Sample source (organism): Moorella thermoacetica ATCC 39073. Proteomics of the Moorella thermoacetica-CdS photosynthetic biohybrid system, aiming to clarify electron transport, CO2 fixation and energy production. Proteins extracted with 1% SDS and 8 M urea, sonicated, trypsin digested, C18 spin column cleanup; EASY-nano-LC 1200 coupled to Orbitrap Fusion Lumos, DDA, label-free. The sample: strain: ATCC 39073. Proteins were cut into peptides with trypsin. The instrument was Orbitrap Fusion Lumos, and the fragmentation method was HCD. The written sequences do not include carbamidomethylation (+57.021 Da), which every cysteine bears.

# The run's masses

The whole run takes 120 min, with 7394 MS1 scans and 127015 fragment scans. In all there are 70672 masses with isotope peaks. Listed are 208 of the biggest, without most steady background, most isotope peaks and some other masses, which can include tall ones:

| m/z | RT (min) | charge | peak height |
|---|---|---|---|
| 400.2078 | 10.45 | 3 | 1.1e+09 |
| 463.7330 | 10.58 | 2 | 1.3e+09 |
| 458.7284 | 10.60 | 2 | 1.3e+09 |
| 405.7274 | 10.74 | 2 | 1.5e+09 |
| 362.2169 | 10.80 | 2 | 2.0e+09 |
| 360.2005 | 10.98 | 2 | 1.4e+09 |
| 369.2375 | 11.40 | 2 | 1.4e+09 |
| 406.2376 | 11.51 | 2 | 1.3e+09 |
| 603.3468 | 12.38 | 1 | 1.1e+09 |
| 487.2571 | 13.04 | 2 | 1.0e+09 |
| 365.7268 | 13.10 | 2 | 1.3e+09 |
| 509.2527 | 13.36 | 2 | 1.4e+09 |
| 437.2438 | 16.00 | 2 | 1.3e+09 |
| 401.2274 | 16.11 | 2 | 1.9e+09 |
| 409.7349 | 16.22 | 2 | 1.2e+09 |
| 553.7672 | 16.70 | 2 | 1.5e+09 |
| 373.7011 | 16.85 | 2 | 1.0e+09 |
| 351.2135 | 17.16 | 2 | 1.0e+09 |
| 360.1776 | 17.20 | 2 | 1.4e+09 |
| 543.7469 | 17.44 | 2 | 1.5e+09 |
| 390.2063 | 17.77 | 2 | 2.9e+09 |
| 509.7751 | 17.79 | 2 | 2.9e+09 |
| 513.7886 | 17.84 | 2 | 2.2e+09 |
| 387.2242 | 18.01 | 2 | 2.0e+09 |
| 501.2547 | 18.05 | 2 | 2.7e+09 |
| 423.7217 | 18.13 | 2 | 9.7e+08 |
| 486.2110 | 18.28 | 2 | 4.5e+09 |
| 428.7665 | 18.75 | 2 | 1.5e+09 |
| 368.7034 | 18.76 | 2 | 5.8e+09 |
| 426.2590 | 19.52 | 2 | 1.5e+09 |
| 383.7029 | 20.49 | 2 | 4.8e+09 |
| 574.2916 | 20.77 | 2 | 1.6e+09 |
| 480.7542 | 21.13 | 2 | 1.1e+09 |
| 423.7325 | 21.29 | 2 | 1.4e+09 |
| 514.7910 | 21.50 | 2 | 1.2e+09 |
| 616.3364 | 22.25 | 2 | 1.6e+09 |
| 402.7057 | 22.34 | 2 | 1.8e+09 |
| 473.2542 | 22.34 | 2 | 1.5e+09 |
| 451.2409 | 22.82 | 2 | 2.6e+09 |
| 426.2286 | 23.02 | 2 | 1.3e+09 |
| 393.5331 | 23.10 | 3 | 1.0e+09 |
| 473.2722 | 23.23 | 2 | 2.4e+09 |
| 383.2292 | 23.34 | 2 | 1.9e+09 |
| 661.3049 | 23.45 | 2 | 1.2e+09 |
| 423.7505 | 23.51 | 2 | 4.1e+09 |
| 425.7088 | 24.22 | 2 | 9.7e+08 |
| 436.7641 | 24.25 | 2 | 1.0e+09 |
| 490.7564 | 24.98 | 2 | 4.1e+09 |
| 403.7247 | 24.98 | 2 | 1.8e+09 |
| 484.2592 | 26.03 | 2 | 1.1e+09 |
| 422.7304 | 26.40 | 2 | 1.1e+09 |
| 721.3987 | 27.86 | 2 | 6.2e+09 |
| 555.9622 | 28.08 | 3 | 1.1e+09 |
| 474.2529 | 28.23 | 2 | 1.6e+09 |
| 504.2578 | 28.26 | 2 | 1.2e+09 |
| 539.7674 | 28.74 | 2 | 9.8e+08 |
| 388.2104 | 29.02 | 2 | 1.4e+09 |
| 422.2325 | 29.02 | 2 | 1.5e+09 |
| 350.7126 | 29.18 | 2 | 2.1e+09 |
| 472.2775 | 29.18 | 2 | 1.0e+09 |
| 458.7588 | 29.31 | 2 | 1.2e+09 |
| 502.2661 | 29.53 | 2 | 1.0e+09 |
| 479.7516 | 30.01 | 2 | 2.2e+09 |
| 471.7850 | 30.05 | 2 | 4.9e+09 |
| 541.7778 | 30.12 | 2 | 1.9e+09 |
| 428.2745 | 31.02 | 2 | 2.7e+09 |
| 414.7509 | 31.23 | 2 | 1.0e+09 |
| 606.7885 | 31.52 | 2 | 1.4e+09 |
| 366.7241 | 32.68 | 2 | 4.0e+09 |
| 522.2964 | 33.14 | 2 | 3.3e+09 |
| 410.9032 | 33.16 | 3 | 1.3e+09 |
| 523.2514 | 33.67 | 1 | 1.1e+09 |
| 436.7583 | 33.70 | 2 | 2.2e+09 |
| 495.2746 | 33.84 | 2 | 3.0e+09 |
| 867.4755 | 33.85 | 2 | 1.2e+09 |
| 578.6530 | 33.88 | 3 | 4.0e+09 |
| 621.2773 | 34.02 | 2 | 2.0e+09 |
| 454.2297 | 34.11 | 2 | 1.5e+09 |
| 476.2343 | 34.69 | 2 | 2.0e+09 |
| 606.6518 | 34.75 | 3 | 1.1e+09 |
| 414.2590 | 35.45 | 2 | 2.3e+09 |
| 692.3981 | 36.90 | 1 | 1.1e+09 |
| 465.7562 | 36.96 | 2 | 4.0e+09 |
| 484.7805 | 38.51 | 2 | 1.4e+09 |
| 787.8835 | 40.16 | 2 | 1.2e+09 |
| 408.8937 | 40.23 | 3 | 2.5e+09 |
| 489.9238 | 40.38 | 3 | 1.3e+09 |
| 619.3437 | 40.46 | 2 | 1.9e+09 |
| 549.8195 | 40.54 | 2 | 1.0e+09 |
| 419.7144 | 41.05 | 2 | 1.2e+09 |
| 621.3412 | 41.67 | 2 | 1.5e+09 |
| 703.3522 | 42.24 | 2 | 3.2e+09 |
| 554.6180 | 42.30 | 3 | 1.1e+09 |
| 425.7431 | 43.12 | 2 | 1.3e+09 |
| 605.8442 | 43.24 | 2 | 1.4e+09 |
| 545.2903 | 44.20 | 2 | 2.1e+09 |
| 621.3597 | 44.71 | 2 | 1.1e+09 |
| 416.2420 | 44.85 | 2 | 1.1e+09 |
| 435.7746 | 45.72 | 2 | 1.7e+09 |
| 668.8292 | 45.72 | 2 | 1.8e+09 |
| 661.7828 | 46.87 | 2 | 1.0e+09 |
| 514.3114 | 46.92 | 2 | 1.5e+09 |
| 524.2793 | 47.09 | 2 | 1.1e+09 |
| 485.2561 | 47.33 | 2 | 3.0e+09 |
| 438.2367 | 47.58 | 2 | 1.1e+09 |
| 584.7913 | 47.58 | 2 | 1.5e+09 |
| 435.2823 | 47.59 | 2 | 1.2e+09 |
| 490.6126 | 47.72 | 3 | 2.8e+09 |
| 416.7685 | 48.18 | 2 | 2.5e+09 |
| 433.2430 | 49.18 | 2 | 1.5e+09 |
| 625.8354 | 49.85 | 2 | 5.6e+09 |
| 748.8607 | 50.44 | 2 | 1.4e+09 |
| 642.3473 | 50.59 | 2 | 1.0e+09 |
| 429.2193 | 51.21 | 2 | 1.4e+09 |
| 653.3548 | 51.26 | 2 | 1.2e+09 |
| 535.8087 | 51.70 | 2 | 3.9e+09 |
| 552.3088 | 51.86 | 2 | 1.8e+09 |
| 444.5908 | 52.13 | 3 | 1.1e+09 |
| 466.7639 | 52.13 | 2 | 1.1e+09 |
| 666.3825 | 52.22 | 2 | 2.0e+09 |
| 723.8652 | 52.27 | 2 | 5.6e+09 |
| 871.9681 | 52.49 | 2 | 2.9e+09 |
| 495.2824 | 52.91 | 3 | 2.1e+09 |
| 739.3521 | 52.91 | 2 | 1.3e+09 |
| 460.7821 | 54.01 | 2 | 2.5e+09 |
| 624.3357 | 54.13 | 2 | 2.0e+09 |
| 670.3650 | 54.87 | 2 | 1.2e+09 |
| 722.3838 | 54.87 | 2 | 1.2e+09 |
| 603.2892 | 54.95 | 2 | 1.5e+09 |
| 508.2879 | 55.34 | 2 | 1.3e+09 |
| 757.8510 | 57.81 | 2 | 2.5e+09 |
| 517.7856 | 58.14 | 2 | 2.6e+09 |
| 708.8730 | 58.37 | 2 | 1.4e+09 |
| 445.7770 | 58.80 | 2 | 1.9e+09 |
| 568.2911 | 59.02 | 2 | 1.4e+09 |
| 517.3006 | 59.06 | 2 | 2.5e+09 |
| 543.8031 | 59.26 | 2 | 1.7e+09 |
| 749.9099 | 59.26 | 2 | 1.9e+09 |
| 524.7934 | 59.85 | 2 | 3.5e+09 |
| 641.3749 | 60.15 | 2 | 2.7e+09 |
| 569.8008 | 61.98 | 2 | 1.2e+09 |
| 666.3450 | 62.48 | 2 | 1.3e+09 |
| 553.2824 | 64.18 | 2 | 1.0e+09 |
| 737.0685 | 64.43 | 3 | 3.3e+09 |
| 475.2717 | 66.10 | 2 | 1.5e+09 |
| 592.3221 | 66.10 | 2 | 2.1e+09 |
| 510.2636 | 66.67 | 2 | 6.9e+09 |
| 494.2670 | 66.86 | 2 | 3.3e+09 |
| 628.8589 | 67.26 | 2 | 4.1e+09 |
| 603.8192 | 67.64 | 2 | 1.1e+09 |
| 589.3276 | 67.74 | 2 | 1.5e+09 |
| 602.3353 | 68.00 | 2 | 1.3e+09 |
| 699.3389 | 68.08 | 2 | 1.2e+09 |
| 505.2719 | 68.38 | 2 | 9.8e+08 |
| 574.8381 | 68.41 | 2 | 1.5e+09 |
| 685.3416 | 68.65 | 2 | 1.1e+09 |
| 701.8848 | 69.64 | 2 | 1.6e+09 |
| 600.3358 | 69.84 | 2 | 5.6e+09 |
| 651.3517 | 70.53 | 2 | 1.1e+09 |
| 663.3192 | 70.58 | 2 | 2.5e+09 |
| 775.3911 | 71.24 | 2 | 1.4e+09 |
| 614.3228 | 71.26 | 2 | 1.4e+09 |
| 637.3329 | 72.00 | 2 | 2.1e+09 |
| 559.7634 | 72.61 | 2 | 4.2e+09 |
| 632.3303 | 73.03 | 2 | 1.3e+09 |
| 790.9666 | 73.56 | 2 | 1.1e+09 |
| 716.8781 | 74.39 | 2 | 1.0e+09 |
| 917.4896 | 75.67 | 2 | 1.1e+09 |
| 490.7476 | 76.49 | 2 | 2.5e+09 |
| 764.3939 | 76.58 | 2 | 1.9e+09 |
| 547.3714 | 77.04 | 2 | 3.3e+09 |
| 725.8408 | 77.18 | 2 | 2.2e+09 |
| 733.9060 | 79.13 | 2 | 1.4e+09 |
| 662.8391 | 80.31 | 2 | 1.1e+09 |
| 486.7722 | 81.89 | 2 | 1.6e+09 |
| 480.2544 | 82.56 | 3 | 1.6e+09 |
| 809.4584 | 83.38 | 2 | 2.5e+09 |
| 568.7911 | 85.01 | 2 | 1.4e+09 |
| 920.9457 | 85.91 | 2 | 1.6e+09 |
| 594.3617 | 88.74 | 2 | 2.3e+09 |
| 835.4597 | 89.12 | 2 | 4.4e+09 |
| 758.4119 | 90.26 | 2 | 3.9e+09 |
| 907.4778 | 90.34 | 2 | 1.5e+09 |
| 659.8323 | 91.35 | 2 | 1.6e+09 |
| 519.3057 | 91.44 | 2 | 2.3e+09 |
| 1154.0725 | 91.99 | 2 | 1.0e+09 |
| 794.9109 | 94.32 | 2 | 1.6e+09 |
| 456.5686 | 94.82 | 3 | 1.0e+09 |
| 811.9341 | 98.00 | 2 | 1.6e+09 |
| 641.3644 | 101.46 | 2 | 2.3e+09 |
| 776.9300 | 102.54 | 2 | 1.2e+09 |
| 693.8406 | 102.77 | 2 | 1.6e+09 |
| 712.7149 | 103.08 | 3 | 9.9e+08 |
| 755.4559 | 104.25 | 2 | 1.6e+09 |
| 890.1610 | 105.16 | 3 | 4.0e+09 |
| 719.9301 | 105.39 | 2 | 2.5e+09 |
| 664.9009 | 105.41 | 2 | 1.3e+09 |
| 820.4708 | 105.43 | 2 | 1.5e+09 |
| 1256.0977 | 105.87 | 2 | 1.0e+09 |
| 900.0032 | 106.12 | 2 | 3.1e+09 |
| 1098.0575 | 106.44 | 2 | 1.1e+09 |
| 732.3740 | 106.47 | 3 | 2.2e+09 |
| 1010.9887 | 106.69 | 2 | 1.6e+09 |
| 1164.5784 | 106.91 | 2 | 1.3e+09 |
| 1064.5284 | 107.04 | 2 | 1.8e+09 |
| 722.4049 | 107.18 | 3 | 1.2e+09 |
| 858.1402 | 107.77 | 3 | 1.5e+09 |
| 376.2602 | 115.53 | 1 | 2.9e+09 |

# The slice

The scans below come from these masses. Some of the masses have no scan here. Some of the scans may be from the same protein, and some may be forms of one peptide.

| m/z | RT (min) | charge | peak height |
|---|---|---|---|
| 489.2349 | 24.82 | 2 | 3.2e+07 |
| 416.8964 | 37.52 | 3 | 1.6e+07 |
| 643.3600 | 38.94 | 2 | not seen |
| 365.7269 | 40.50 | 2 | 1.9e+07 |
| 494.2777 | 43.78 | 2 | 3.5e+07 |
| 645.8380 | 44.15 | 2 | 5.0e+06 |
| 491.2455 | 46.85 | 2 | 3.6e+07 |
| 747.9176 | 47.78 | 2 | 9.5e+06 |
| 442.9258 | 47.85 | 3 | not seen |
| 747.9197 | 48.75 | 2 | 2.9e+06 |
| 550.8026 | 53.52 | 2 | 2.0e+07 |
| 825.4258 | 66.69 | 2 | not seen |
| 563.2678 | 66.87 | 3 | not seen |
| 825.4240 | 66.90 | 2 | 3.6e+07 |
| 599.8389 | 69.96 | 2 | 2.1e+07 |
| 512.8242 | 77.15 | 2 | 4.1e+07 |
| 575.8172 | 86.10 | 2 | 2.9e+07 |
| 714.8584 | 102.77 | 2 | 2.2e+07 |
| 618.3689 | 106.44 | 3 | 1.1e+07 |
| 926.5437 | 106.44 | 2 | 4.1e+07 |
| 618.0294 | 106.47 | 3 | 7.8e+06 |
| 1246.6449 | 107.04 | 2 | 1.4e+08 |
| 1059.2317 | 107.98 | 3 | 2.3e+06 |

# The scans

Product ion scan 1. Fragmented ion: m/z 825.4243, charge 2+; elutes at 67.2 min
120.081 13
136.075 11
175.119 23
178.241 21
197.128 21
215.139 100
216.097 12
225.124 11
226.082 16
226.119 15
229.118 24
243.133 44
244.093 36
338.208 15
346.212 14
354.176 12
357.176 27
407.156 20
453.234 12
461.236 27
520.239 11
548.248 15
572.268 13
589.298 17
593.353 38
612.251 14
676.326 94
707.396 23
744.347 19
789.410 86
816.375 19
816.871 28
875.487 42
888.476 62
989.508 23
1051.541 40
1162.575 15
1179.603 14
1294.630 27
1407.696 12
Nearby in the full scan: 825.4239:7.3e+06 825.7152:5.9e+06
Matched peaks:
346.212,y3
461.236,y4
589.298,y5
676.326,y6
789.410,y7
888.476,y8
1051.541,y9
1179.603,y10
1294.630,y11
1407.696,y12
243.133,b2
572.268,y5-NH3
1162.575,y10-NH3
225.124,b2-H2O
338.208,b3-H2O
453.234,b4-H2O
744.347,b6-H2O
215.139,a2
216.097,internal SQ
229.118,internal LD
244.093,internal DQ
357.176,internal LDQ
407.156,internal DQY
520.239,internal LDQY
136.075,Y immonium
Best match: EILDQYVISQDQAK [near certain]
From: ATP-dependent Clp protease ATP-binding subunit ClpX (clpX, Q2RL30)

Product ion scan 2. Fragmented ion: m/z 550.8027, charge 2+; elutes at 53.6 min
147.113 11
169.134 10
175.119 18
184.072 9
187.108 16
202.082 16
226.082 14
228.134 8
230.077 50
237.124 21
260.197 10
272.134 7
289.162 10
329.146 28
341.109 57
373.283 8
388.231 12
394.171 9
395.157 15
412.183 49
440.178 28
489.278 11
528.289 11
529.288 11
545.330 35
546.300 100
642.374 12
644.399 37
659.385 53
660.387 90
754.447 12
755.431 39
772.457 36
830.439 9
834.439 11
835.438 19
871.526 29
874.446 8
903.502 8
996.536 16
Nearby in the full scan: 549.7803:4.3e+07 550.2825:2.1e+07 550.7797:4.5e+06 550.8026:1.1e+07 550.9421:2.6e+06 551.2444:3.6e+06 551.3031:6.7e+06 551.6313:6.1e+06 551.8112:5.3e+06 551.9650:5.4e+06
Matched peaks:
147.113,y1
260.197,y2
373.283,y3
545.330,y5
644.399,y6
772.457,y7
871.526,y8
230.077,b2
329.146,b3
754.447,y7-H2O
755.431,y7-NH3
440.178,b4-NH3
202.082,a2
Best match: NDVQVGDILK [near certain]
From: ATP-dependent Clp protease ATP-binding subunit ClpX (clpX, Q2RL30)

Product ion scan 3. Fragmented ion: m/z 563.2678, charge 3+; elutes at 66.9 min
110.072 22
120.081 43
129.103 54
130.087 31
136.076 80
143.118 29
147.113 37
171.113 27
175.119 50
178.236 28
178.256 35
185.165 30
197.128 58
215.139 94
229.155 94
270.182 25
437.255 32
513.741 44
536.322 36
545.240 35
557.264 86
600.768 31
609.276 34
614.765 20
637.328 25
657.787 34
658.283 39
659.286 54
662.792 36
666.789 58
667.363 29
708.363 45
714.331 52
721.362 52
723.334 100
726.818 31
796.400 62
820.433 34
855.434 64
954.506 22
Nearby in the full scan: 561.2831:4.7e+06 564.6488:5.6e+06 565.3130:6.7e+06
Matched peaks:
147.113,y1
545.240,y9^2+
609.276,y10^2+
666.789,y11^2+
723.334,y12^2+
129.103,y1-H2O
130.087,y1-NH3
600.768,y10-NH3^2+
657.787,y11-H2O^2+
658.283,y11-NH3^2+
714.331,y12-H2O^2+
215.139,a2
557.264,prec-H2O^3+
136.076,Y immonium
Best match: EILDQYVISQDQAK plus a calcium ion in place of two protons (+37.947 Da), site not determined [long shot]
From: ATP-dependent Clp protease ATP-binding subunit ClpX (clpX, Q2RL30), if the peptide is right

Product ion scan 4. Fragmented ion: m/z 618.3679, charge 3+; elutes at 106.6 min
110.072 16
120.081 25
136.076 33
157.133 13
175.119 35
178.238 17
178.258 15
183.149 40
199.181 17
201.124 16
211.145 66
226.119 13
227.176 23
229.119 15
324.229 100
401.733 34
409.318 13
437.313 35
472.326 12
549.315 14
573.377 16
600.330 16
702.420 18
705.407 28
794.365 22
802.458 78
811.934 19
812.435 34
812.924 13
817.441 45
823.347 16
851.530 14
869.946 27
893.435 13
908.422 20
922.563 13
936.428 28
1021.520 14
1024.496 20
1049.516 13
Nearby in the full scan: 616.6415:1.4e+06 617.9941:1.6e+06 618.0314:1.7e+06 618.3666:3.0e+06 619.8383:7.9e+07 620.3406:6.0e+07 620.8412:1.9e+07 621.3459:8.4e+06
Matched peaks:
175.119,y1
472.326,y4
573.377,y5
702.420,y6
817.441,y7
211.145,b2
851.530,b8
922.563,b9
183.149,a2
Best match: LPVIVTLDALDETALIR picked at isotope +1 [near certain]
From: ATP-dependent Clp protease ATP-binding subunit ClpX (clpX, Q2RL30)

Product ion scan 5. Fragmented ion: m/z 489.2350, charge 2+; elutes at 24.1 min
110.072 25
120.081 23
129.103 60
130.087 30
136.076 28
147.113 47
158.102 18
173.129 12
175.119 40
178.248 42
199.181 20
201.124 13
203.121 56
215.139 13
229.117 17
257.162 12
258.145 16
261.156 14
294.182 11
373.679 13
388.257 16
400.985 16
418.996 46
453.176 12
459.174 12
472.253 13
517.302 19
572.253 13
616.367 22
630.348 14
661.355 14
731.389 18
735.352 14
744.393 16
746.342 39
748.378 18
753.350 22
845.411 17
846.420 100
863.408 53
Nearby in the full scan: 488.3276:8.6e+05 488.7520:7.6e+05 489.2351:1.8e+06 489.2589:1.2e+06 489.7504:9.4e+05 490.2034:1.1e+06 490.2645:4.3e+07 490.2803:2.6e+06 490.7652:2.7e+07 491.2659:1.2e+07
Matched peaks:
147.113,y1
388.257,y3
517.302,y4
616.367,y5
731.389,y6
846.420,y7
129.103,y1-H2O
130.087,y1-NH3
257.162,y2-H2O
258.145,y2-NH3
459.174,internal DDVE
Best match: MDDVELQK [near certain]
From: ATP-dependent Clp protease ATP-binding subunit ClpX (clpX, Q2RL30)

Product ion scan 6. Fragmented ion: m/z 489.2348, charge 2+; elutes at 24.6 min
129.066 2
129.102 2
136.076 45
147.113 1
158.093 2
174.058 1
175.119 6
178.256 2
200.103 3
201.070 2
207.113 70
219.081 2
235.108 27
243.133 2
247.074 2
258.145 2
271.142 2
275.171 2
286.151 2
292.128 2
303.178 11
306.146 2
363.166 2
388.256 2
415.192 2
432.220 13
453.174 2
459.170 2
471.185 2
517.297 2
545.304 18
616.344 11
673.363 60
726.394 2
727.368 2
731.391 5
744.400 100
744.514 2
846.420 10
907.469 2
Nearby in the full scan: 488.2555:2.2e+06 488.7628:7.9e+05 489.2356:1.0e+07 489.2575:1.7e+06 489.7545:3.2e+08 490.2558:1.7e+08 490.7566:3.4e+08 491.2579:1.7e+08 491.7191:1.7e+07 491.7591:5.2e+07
The same precursor as scan 5 and at about the same time. Shared peaks include scan 5's y1, y3, y4, y6 and y7.
Matched peaks:
147.113,y1
275.171,y2
388.256,y3
517.297,y4
731.391,y6
846.420,y7
247.074,b2
129.102,y1-H2O
258.145,y2-NH3
219.081,a2
Best match: MDDVELQK [very likely]
From: ATP-dependent Clp protease ATP-binding subunit ClpX (clpX, Q2RL30)
Another precursor seems to contribute: AYAGALEGAR, 2+, precursor 489.75. Ions: y1 175.119, b2 235.108, y3 303.178, b3 306.146, b4 363.166, y4 432.220, y5 545.304, y6 616.344, y7 673.363, y8 744.400

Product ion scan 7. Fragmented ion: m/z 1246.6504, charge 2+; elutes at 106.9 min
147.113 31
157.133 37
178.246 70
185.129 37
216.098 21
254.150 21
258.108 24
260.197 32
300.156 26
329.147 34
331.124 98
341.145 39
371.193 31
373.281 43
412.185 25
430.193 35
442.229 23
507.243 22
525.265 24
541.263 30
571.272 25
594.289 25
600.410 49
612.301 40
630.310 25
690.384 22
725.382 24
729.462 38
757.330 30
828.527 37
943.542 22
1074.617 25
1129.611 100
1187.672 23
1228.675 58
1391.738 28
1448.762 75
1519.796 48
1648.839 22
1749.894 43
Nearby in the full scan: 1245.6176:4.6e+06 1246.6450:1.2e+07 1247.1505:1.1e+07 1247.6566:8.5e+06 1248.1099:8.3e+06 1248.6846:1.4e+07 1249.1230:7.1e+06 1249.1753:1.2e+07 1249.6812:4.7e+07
Matched peaks:
147.113,y1
260.197,y2
373.281,y3
600.410,y5
729.462,y6
828.527,y7
943.542,y8
1129.611,y10
1228.675,y11
1391.738,y12
1448.762,y13
1519.796,y14
1648.839,y15
1749.894,y16
185.129,b2
371.193,b4
442.229,b5
630.310,b7
525.265,b6-H2O
612.301,b7-H2O
725.382,b8-H2O
157.133,a2
258.108,internal ADA
300.156,internal IAD
Best match: AIADATSLTEAGYVGEDVENILLK [near certain]
From: ATP-dependent Clp protease ATP-binding subunit ClpX (clpX, Q2RL30)

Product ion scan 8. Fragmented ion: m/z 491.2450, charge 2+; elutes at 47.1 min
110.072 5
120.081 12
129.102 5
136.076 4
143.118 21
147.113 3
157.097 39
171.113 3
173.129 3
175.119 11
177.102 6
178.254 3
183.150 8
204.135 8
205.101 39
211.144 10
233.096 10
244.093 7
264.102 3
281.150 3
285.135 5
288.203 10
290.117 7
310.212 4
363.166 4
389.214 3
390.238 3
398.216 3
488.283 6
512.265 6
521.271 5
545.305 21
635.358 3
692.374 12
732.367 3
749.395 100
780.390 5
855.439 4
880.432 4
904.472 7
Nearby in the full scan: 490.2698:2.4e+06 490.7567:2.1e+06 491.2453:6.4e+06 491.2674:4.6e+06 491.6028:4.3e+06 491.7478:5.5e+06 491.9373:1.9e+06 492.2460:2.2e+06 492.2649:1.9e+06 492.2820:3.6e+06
Matched peaks:
175.119,y1
288.203,y2
488.283,y4
545.305,y5
692.374,y6
749.395,y7
880.432,y8
233.096,b2
290.117,b3
732.367,y7-NH3
205.101,a2
120.081,F immonium
Best match: TMGFGAEIR [near certain]
From: ATP-dependent Clp protease ATP-binding subunit ClpX (clpX, Q2RL30)

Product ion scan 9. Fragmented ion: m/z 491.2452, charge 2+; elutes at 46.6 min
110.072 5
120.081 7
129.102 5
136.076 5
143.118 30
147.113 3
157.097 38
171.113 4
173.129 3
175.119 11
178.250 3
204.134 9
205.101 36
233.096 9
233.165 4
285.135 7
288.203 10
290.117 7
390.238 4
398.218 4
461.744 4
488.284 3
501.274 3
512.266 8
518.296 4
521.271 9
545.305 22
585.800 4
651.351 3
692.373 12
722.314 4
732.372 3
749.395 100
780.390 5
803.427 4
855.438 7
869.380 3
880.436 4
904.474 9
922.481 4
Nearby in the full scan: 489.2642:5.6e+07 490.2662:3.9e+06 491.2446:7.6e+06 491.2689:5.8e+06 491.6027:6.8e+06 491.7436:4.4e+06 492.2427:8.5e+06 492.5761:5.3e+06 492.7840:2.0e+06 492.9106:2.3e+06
Same precursor as scan 8 and at about the same time. Shared peaks include scan 8's b3, y1, y2, y4, y5, y6, y7 and y8.
Matched peaks:
175.119,y1
288.203,y2
488.284,y4
545.305,y5
692.373,y6
749.395,y7
880.436,y8
233.096,b2
290.117,b3
732.372,y7-NH3
205.101,a2
120.081,F immonium
Best match: TMGFGAEIR [near certain]
From: ATP-dependent Clp protease ATP-binding subunit ClpX (clpX, Q2RL30)
Another precursor seems to contribute: GIIFHTDAVQSVGK, 3+, precursor 491.27. Ions: y1 147.113, b2 171.113, y2 204.134, y4 390.238, y5 518.296, y8 803.427, b8 855.438, y9 904.474

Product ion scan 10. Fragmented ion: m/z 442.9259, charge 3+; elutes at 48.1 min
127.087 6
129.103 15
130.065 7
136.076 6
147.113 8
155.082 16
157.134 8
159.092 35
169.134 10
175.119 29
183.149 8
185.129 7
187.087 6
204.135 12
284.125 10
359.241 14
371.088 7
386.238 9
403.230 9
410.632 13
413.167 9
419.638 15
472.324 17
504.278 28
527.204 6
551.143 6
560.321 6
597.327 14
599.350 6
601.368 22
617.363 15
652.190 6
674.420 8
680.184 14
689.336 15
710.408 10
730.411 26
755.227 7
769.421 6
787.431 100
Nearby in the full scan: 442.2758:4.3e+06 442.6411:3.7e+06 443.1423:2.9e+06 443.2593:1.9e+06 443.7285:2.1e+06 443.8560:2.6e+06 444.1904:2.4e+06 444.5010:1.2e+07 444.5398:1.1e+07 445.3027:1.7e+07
Matched peaks:
175.119,y1
403.230,y3
504.278,y4
617.363,y5
597.327,b5
710.408,b6
599.350,y5-H2O
Best match: KEEPLLLTVER [near certain]
From: ATP-dependent Clp protease ATP-binding subunit ClpX (clpX, Q2RL30)

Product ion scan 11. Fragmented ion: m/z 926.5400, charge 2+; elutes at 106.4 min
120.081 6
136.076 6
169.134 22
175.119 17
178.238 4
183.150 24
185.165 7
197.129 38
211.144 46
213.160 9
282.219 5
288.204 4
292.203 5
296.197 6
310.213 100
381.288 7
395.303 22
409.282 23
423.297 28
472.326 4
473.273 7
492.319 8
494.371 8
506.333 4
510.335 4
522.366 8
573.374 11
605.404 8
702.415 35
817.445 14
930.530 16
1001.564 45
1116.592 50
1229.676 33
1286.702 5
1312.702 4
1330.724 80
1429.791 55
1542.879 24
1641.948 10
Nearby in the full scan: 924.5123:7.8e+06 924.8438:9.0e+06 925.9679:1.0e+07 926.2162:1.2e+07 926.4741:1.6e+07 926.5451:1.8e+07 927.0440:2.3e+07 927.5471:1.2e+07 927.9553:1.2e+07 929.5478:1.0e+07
Matched peaks:
175.119,y1
288.204,y2
472.326,y4
573.374,y5
702.415,y6
817.445,y7
930.530,y8
1001.564,y9
1116.592,y10
1229.676,y11
1330.724,y12
1429.791,y13
1542.879,y14
1641.948,y15
211.144,b2
310.213,b3
423.297,b4
522.366,b5
1312.702,y12-H2O
292.203,b3-H2O
605.404,b6-H2O
183.150,a2
282.219,a3
395.303,a4
494.371,a5
169.134,internal PV-CO
185.165,internal VI-CO
197.129,internal PV
213.160,internal VI
409.282,internal PVIV
Best match: LPVIVTLDALDETALIR [near certain]
From: ATP-dependent Clp protease ATP-binding subunit ClpX (clpX, Q2RL30)

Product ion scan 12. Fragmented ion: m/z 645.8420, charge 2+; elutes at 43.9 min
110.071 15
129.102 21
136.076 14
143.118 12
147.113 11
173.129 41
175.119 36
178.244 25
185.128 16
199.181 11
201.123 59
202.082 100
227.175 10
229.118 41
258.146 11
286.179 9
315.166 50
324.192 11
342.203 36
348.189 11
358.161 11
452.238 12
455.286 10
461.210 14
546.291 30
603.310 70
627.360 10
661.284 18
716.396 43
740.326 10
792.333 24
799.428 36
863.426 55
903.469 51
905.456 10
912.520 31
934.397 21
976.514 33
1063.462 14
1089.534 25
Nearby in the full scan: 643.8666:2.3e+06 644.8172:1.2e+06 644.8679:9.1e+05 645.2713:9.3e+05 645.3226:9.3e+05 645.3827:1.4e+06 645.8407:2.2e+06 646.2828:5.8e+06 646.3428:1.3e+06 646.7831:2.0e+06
Matched peaks:
147.113,y1
348.189,y4
546.291,y6
603.310,y7
716.396,y8
863.426,y9
976.514,y10
202.082,b2
315.166,b3
129.102,y1-H2O
799.428,y9-CH4SO
912.520,y10-CH4SO
Best match: SNIIM(ox)LGPTGSGK [near certain]
From: ATP-dependent Clp protease ATP-binding subunit ClpX (clpX, Q2RL30)

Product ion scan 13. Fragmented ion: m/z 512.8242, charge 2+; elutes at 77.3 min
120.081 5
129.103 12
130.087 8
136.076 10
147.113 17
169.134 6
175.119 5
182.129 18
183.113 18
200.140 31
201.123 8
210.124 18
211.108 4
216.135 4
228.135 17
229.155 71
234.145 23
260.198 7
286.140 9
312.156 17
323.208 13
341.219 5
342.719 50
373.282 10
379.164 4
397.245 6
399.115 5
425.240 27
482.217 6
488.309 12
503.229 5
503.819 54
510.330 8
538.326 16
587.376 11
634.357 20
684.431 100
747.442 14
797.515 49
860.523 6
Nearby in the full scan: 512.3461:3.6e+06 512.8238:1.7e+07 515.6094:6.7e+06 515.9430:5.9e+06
Matched peaks:
147.113,y1
260.198,y2
373.282,y3
488.309,y4
587.376,y5
684.431,y6
342.719,y6^2+
797.515,y7
228.135,b2
341.219,b3
129.103,y1-H2O
130.087,y1-NH3
210.124,b2-H2O
211.108,b2-NH3
323.208,b3-H2O
634.357,b6-H2O
747.442,b7-H2O
860.523,b8-H2O
200.140,a2
503.819,prec-H2O^2+
312.156,internal PVD
425.240,internal LPVD
538.326,internal PVDLL
Best match: QVLPVDLLK [near certain]
From: ATP-dependent Clp protease ATP-binding subunit ClpX (clpX, Q2RL30)

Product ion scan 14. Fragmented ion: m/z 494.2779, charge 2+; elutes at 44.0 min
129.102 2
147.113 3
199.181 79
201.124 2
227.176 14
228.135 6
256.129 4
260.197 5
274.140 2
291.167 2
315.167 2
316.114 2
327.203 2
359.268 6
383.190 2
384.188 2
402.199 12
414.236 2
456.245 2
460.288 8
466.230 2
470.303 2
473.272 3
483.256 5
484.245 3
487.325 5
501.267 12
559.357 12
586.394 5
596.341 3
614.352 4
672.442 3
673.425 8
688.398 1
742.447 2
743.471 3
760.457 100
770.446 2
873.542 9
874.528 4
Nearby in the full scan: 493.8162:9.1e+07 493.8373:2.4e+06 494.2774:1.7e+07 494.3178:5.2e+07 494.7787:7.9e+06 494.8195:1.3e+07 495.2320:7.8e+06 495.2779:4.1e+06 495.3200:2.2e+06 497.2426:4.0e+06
Matched peaks:
460.288,y4
559.357,y5
672.442,y6
743.471,y7
316.114,b3
Best match: EDALVTIAR [very likely]
From: ATP-dependent Clp protease ATP-binding subunit ClpX (clpX, Q2RL30)
Another precursor seems to contribute: LISSVQVLK, 2+, precursor 493.82. Ions: y1 147.113, b2 227.176, y2 260.197, y3 359.268, y4 487.325, y5 586.394, y6 673.425, y7 760.457, y8 873.542

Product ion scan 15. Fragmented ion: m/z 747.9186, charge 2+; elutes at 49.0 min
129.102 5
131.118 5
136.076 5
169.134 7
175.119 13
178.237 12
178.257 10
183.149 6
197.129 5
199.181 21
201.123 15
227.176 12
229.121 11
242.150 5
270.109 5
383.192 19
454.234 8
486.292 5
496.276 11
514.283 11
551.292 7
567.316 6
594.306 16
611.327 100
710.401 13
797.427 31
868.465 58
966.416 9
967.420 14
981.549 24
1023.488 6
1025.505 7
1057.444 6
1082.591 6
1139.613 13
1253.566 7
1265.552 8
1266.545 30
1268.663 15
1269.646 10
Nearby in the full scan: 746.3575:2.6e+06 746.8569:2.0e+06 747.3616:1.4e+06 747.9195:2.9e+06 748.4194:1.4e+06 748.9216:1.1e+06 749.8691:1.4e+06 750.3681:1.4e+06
Matched peaks:
175.119,y1
611.327,y6
710.401,y7
797.427,y8
868.465,y9
1082.591,y11
1139.613,y12
1268.663,y13
227.176,b2
514.283,b5
594.306,y6-NH3
496.276,b5-H2O
199.181,a2
486.292,a5
169.134,internal VP-CO
197.129,internal VP
Best match: ILEGTIASVPPQGGR [near certain]
From: ATP-dependent Clp protease ATP-binding subunit ClpX (clpX, Q2RL30)

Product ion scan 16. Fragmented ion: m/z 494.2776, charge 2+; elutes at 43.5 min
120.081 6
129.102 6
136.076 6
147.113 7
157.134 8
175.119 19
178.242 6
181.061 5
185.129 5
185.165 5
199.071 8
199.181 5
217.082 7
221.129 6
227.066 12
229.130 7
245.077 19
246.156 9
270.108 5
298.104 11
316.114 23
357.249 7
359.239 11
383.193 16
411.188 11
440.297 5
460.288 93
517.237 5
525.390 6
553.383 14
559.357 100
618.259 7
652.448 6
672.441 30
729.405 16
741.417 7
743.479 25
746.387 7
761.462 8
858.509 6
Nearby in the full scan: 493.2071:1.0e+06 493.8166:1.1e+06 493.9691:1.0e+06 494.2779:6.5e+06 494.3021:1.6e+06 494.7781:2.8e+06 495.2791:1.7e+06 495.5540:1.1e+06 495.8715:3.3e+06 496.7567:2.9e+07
Same precursor as scan 14 and at about the same time. Shared peaks include scan 14's b3, y4, y5, y6 and y7.
Matched peaks:
175.119,y1
246.156,y2
359.239,y3
460.288,y4
559.357,y5
672.441,y6
743.479,y7
858.509,y8
245.077,b2
316.114,b3
229.130,y2-NH3
227.066,b2-H2O
298.104,b3-H2O
411.188,b4-H2O
217.082,a2
157.134,internal AL-CO
185.129,internal AL
Best match: EDALVTIAR [near certain]
From: ATP-dependent Clp protease ATP-binding subunit ClpX (clpX, Q2RL30)
Another precursor seems to contribute: RIVAIVSPESAPIK, 3+, precursor 493.97. Ions: y1 147.113, y3 357.249, b4 440.297, b5 553.383, b6 652.448, y7 741.417

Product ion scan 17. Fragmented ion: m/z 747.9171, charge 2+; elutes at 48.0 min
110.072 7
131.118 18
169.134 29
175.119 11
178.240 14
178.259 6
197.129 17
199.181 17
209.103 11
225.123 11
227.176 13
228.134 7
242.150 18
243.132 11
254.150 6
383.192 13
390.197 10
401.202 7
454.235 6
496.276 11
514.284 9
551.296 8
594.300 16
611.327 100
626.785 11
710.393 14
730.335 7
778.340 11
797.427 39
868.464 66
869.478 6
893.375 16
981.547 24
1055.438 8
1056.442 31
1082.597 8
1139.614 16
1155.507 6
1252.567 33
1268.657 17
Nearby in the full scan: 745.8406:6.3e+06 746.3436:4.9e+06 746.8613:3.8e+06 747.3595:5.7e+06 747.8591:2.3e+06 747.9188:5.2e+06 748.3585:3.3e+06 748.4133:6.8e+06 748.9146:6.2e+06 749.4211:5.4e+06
Same precursor as scan 15. Recurring here: scan 15's y1, y6, y7, y8, y9, y11, y12 and y13.
Matched peaks:
175.119,y1
611.327,y6
710.393,y7
797.427,y8
868.464,y9
1082.597,y11
1139.614,y12
1268.657,y13
227.176,b2
514.284,b5
594.300,y6-NH3
496.276,b5-H2O
199.181,a2
169.134,internal VP-CO
197.129,internal VP
225.123,internal LE-H2O
243.132,internal LE
401.202,internal LEGT
Best match: ILEGTIASVPPQGGR [near certain]
From: ATP-dependent Clp protease ATP-binding subunit ClpX (clpX, Q2RL30)

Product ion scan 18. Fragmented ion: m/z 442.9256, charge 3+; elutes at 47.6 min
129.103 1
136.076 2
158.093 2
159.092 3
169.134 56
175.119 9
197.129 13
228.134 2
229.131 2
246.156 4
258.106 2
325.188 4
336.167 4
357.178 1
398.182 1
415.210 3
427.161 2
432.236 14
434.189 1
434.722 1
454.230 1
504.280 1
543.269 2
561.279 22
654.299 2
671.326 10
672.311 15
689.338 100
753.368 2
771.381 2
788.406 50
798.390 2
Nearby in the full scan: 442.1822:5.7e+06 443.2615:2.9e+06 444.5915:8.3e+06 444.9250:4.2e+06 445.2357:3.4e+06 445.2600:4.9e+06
Matched peaks:
175.119,y1
504.280,y4
158.093,y1-NH3
Best match: KEEPLLLTVER [toss-up]
From: ATP-dependent Clp protease ATP-binding subunit ClpX (clpX, Q2RL30), if the peptide is right

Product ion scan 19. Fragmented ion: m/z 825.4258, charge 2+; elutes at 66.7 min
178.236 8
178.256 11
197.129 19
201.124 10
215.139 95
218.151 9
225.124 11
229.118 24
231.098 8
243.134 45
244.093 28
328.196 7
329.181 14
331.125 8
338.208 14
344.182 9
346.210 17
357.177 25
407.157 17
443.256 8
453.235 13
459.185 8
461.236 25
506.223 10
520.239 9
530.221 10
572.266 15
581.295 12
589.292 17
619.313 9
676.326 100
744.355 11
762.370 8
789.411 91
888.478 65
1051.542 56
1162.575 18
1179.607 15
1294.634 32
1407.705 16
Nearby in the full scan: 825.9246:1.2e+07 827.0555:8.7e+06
Same precursor as scan 1 and at about the same time. The peaks in common include scan 1's y5, y6, y7, y8, y9, y10, y11 and y12.
Matched peaks:
218.151,y2
346.210,y3
461.236,y4
589.292,y5
676.326,y6
789.411,y7
888.478,y8
1051.542,y9
1179.607,y10
1294.634,y11
1407.705,y12
243.134,b2
762.370,b6
201.124,y2-NH3
328.196,y3-H2O
329.181,y3-NH3
572.266,y5-NH3
1162.575,y10-NH3
225.124,b2-H2O
338.208,b3-H2O
453.235,b4-H2O
581.295,b5-H2O
744.355,b6-H2O
215.139,a2
229.118,internal LD
244.093,internal DQ
331.125,internal SQD
357.177,internal LDQ
407.157,internal DQY
459.185,internal SQDQ
506.223,internal DQYV
520.239,internal LDQY
Best match: EILDQYVISQDQAK [near certain]
From: ATP-dependent Clp protease ATP-binding subunit ClpX (clpX, Q2RL30)

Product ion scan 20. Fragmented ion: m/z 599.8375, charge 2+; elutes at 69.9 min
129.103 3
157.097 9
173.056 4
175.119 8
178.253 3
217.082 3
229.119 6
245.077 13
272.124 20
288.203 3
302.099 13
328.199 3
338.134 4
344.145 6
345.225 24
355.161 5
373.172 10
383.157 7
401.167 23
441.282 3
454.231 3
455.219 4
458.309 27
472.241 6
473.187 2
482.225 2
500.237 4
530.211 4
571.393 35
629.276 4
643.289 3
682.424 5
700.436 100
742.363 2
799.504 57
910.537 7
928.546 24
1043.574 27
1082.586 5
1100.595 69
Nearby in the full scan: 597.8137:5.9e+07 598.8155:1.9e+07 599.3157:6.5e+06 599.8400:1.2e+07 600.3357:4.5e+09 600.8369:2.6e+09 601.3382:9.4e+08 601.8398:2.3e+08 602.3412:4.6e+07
Matched peaks: none
Best match: unidentified
Several fragments fit a peptide of similar m/z: VGDEVEIIGLR, 2+, precursor 600.34. Ions: b2 157.097, y1 175.119, b3 272.124, y2 288.203, y3 345.225, b4 401.167, y4 458.309, b5 500.237, y5 571.393, b6 629.276, y6 700.436, b7 742.363, y7 799.504, y8 928.546, y9 1043.574, y10 1100.595

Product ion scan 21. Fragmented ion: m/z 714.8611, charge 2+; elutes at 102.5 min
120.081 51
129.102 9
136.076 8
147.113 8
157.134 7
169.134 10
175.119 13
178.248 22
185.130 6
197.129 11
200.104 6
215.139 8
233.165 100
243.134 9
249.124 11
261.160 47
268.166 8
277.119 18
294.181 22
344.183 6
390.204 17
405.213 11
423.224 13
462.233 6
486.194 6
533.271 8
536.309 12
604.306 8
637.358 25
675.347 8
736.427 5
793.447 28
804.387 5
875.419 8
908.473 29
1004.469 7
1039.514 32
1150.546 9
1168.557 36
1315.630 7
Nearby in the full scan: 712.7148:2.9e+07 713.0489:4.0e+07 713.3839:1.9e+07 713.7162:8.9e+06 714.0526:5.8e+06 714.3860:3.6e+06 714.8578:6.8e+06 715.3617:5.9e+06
Matched peaks:
147.113,y1
294.181,y2
423.224,y3
536.309,y4
637.358,y5
736.427,y6
793.447,y7
908.473,y8
1039.514,y9
1168.557,y10
1315.630,y11
261.160,b2
390.204,b3
129.102,y1-H2O
405.213,y3-H2O
1150.546,y10-H2O
233.165,a2
197.129,internal TL-H2O
215.139,internal TL
243.134,internal LE
249.124,internal FE-CO
277.119,internal FE
344.183,internal TLE
120.081,F immonium
Best match: LFEMDGVTLEFK [near certain]
From: ATP-dependent Clp protease ATP-binding subunit ClpX (clpX, Q2RL30)

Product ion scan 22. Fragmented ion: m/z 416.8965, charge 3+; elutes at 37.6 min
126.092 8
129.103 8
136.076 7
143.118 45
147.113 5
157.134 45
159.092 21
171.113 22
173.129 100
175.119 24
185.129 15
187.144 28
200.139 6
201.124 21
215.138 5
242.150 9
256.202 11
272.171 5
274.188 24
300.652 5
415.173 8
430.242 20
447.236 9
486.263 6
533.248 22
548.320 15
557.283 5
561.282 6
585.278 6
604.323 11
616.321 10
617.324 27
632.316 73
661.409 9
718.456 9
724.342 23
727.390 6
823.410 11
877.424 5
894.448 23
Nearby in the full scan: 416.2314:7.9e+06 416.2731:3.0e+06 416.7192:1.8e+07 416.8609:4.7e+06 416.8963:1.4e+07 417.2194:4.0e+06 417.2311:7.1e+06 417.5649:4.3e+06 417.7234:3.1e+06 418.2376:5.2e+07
Matched peaks:
147.113,y1
447.236,y3
561.282,y4
724.342,y5
823.410,y6
894.448,y7
185.129,b2
129.103,y1-H2O
877.424,y7-NH3
157.134,a2
242.150,internal AVA
415.173,internal YNH
136.076,Y immonium
Best match: ALAVAVYNHYK [near certain]
From: ATP-dependent Clp protease ATP-binding subunit ClpX (clpX, Q2RL30)

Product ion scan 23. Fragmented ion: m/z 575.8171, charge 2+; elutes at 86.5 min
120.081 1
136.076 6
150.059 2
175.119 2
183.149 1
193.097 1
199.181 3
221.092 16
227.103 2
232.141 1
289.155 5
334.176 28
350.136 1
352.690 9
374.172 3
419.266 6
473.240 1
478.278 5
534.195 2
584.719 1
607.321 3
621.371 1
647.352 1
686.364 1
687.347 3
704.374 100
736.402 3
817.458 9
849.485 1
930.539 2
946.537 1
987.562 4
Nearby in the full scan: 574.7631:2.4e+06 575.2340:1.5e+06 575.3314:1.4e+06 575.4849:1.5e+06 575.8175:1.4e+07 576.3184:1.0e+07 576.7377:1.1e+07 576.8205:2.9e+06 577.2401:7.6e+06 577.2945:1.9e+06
Matched peaks:
175.119,y1
232.141,y2
478.278,y4
607.321,y5
704.374,y6
352.690,y6^2+
817.458,y7
930.539,y8
987.562,y9
221.092,b2
334.176,b3
686.364,y6-H2O
687.347,y6-NH3
193.097,a2
227.103,internal PE
374.172,internal PEF
473.240,internal PEFV
120.081,F immonium
136.076,Y immonium
Best match: YGLIPEFVGR [near certain]
From: ATP-dependent Clp protease ATP-binding subunit ClpX (clpX, Q2RL30)

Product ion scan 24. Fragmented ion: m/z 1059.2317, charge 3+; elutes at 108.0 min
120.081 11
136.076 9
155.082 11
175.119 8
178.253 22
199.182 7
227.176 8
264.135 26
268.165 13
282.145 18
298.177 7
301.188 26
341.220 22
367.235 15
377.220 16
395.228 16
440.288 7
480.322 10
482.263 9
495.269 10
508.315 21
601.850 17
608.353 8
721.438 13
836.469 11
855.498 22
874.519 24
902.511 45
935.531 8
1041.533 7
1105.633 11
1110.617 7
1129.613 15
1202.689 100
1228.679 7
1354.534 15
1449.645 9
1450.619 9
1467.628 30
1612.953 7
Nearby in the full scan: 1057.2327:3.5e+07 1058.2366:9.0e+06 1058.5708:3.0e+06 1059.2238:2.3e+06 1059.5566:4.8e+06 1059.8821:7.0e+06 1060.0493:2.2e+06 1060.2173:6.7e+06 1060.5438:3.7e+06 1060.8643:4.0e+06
Matched peaks:
1129.613,y10
1228.679,y11
227.176,b2
341.220,b3
440.288,b4
199.182,a2
120.081,F immonium
136.076,Y immonium
Best match: ILNVPFAIADATSLTEAGYVGEDVENILLK [toss-up]
From: ATP-dependent Clp protease ATP-binding subunit ClpX (clpX, Q2RL30), if the peptide is right

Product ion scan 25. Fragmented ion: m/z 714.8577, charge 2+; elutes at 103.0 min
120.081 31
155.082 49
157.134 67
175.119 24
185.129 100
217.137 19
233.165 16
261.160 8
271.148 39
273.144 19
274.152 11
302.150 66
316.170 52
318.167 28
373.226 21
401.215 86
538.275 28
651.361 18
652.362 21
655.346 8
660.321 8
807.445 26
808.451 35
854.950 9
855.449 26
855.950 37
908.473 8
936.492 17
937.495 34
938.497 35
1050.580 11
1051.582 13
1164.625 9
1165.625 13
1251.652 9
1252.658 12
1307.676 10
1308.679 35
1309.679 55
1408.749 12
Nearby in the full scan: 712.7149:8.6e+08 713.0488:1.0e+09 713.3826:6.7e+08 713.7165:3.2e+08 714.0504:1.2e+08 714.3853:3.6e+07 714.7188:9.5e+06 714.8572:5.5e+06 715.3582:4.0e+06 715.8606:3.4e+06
Matched peaks:
908.473,y8
261.160,b2
233.165,a2
120.081,F immonium
Best match: LFEMDGVTLEFK [toss-up]
From: ATP-dependent Clp protease ATP-binding subunit ClpX (clpX, Q2RL30), if the peptide is right

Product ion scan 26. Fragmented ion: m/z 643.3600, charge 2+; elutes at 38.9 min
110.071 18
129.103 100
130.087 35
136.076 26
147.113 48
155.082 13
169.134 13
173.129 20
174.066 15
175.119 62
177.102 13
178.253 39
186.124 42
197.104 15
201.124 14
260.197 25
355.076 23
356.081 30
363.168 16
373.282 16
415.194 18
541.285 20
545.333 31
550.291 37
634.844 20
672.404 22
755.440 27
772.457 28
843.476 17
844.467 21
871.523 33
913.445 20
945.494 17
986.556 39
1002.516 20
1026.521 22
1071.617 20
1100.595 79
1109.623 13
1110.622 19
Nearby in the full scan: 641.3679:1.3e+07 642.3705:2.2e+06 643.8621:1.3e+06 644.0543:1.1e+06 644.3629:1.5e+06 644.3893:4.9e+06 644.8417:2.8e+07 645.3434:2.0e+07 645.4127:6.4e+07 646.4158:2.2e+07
Compared with scan 2, the neutral mass is about 185.11 Da heavier. Recurring here: that scan's y1, y2, y3, y5, y7 and y8. Moved by the same mass: scan 2's b2 to 415.194 (b4 here).
Matched peaks:
147.113,y1
260.197,y2
373.282,y3
545.333,y5
772.457,y7
871.523,y8
986.556,y9
1100.595,y10
186.124,b2
415.194,b4
913.445,b9
1026.521,b10
129.103,y1-H2O
130.087,y1-NH3
755.440,y7-NH3
634.844,prec-NH3^2+
Best match: GKNDVQVGDILK [near certain]
From: ATP-dependent Clp protease ATP-binding subunit ClpX (clpX, Q2RL30)

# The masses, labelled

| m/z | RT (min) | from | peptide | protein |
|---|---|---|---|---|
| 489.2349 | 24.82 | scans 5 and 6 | MDDVELQK | clpX |
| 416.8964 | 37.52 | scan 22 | ALAVAVYNHYK | clpX |
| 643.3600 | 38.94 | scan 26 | GKNDVQVGDILK | clpX |
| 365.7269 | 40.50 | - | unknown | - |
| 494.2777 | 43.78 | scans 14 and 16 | EDALVTIAR | clpX |
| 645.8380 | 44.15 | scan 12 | SNIIM(ox)LGPTGSGK | clpX |
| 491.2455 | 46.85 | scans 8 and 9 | TMGFGAEIR | clpX |
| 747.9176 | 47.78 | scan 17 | ILEGTIASVPPQGGR | clpX |
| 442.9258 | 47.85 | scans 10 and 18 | KEEPLLLTVER | clpX |
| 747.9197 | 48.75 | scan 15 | ILEGTIASVPPQGGR | clpX |
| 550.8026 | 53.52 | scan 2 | NDVQVGDILK | clpX |
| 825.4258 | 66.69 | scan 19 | EILDQYVISQDQAK | clpX |
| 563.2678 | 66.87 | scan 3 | EILDQYVISQDQAK and a calcium ion in place of two protons (+37.947 Da), position not fixed by the fragments (only a guess) | clpX, if the peptide is right |
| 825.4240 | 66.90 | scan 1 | EILDQYVISQDQAK | clpX |
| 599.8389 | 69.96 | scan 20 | unknown | - |
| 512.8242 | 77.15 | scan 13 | QVLPVDLLK | clpX |
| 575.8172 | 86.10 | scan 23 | YGLIPEFVGR | clpX |
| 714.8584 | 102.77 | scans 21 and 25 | LFEMDGVTLEFK | clpX |
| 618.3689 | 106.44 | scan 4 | LPVIVTLDALDETALIR picked at isotope +1 | clpX |
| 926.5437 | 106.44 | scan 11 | LPVIVTLDALDETALIR | clpX |
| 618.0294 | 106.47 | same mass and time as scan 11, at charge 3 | LPVIVTLDALDETALIR | clpX |
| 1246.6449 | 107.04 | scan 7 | AIADATSLTEAGYVGEDVENILLK | clpX |
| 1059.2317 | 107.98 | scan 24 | ILNVPFAIADATSLTEAGYVGEDVENILLK (uncertain) | clpX, if the peptide is right |

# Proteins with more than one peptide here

- Scans 1, 2, 4, 5, 6, 7, 8, 9, 10, 11, 12, 13, 14, 15, 16, 17, 19, 21, 22, 23 and 26: 15 peptides of ATP-dependent Clp protease ATP-binding subunit ClpX (clpX, Q2RL30). These scans cover residues 69-82, 84-94, 102-122, 138-161, 211-225, 263-319, 335-355 and 401-411 of its 419 residues. Scans 3, 18, 24 and 25 may belong here too.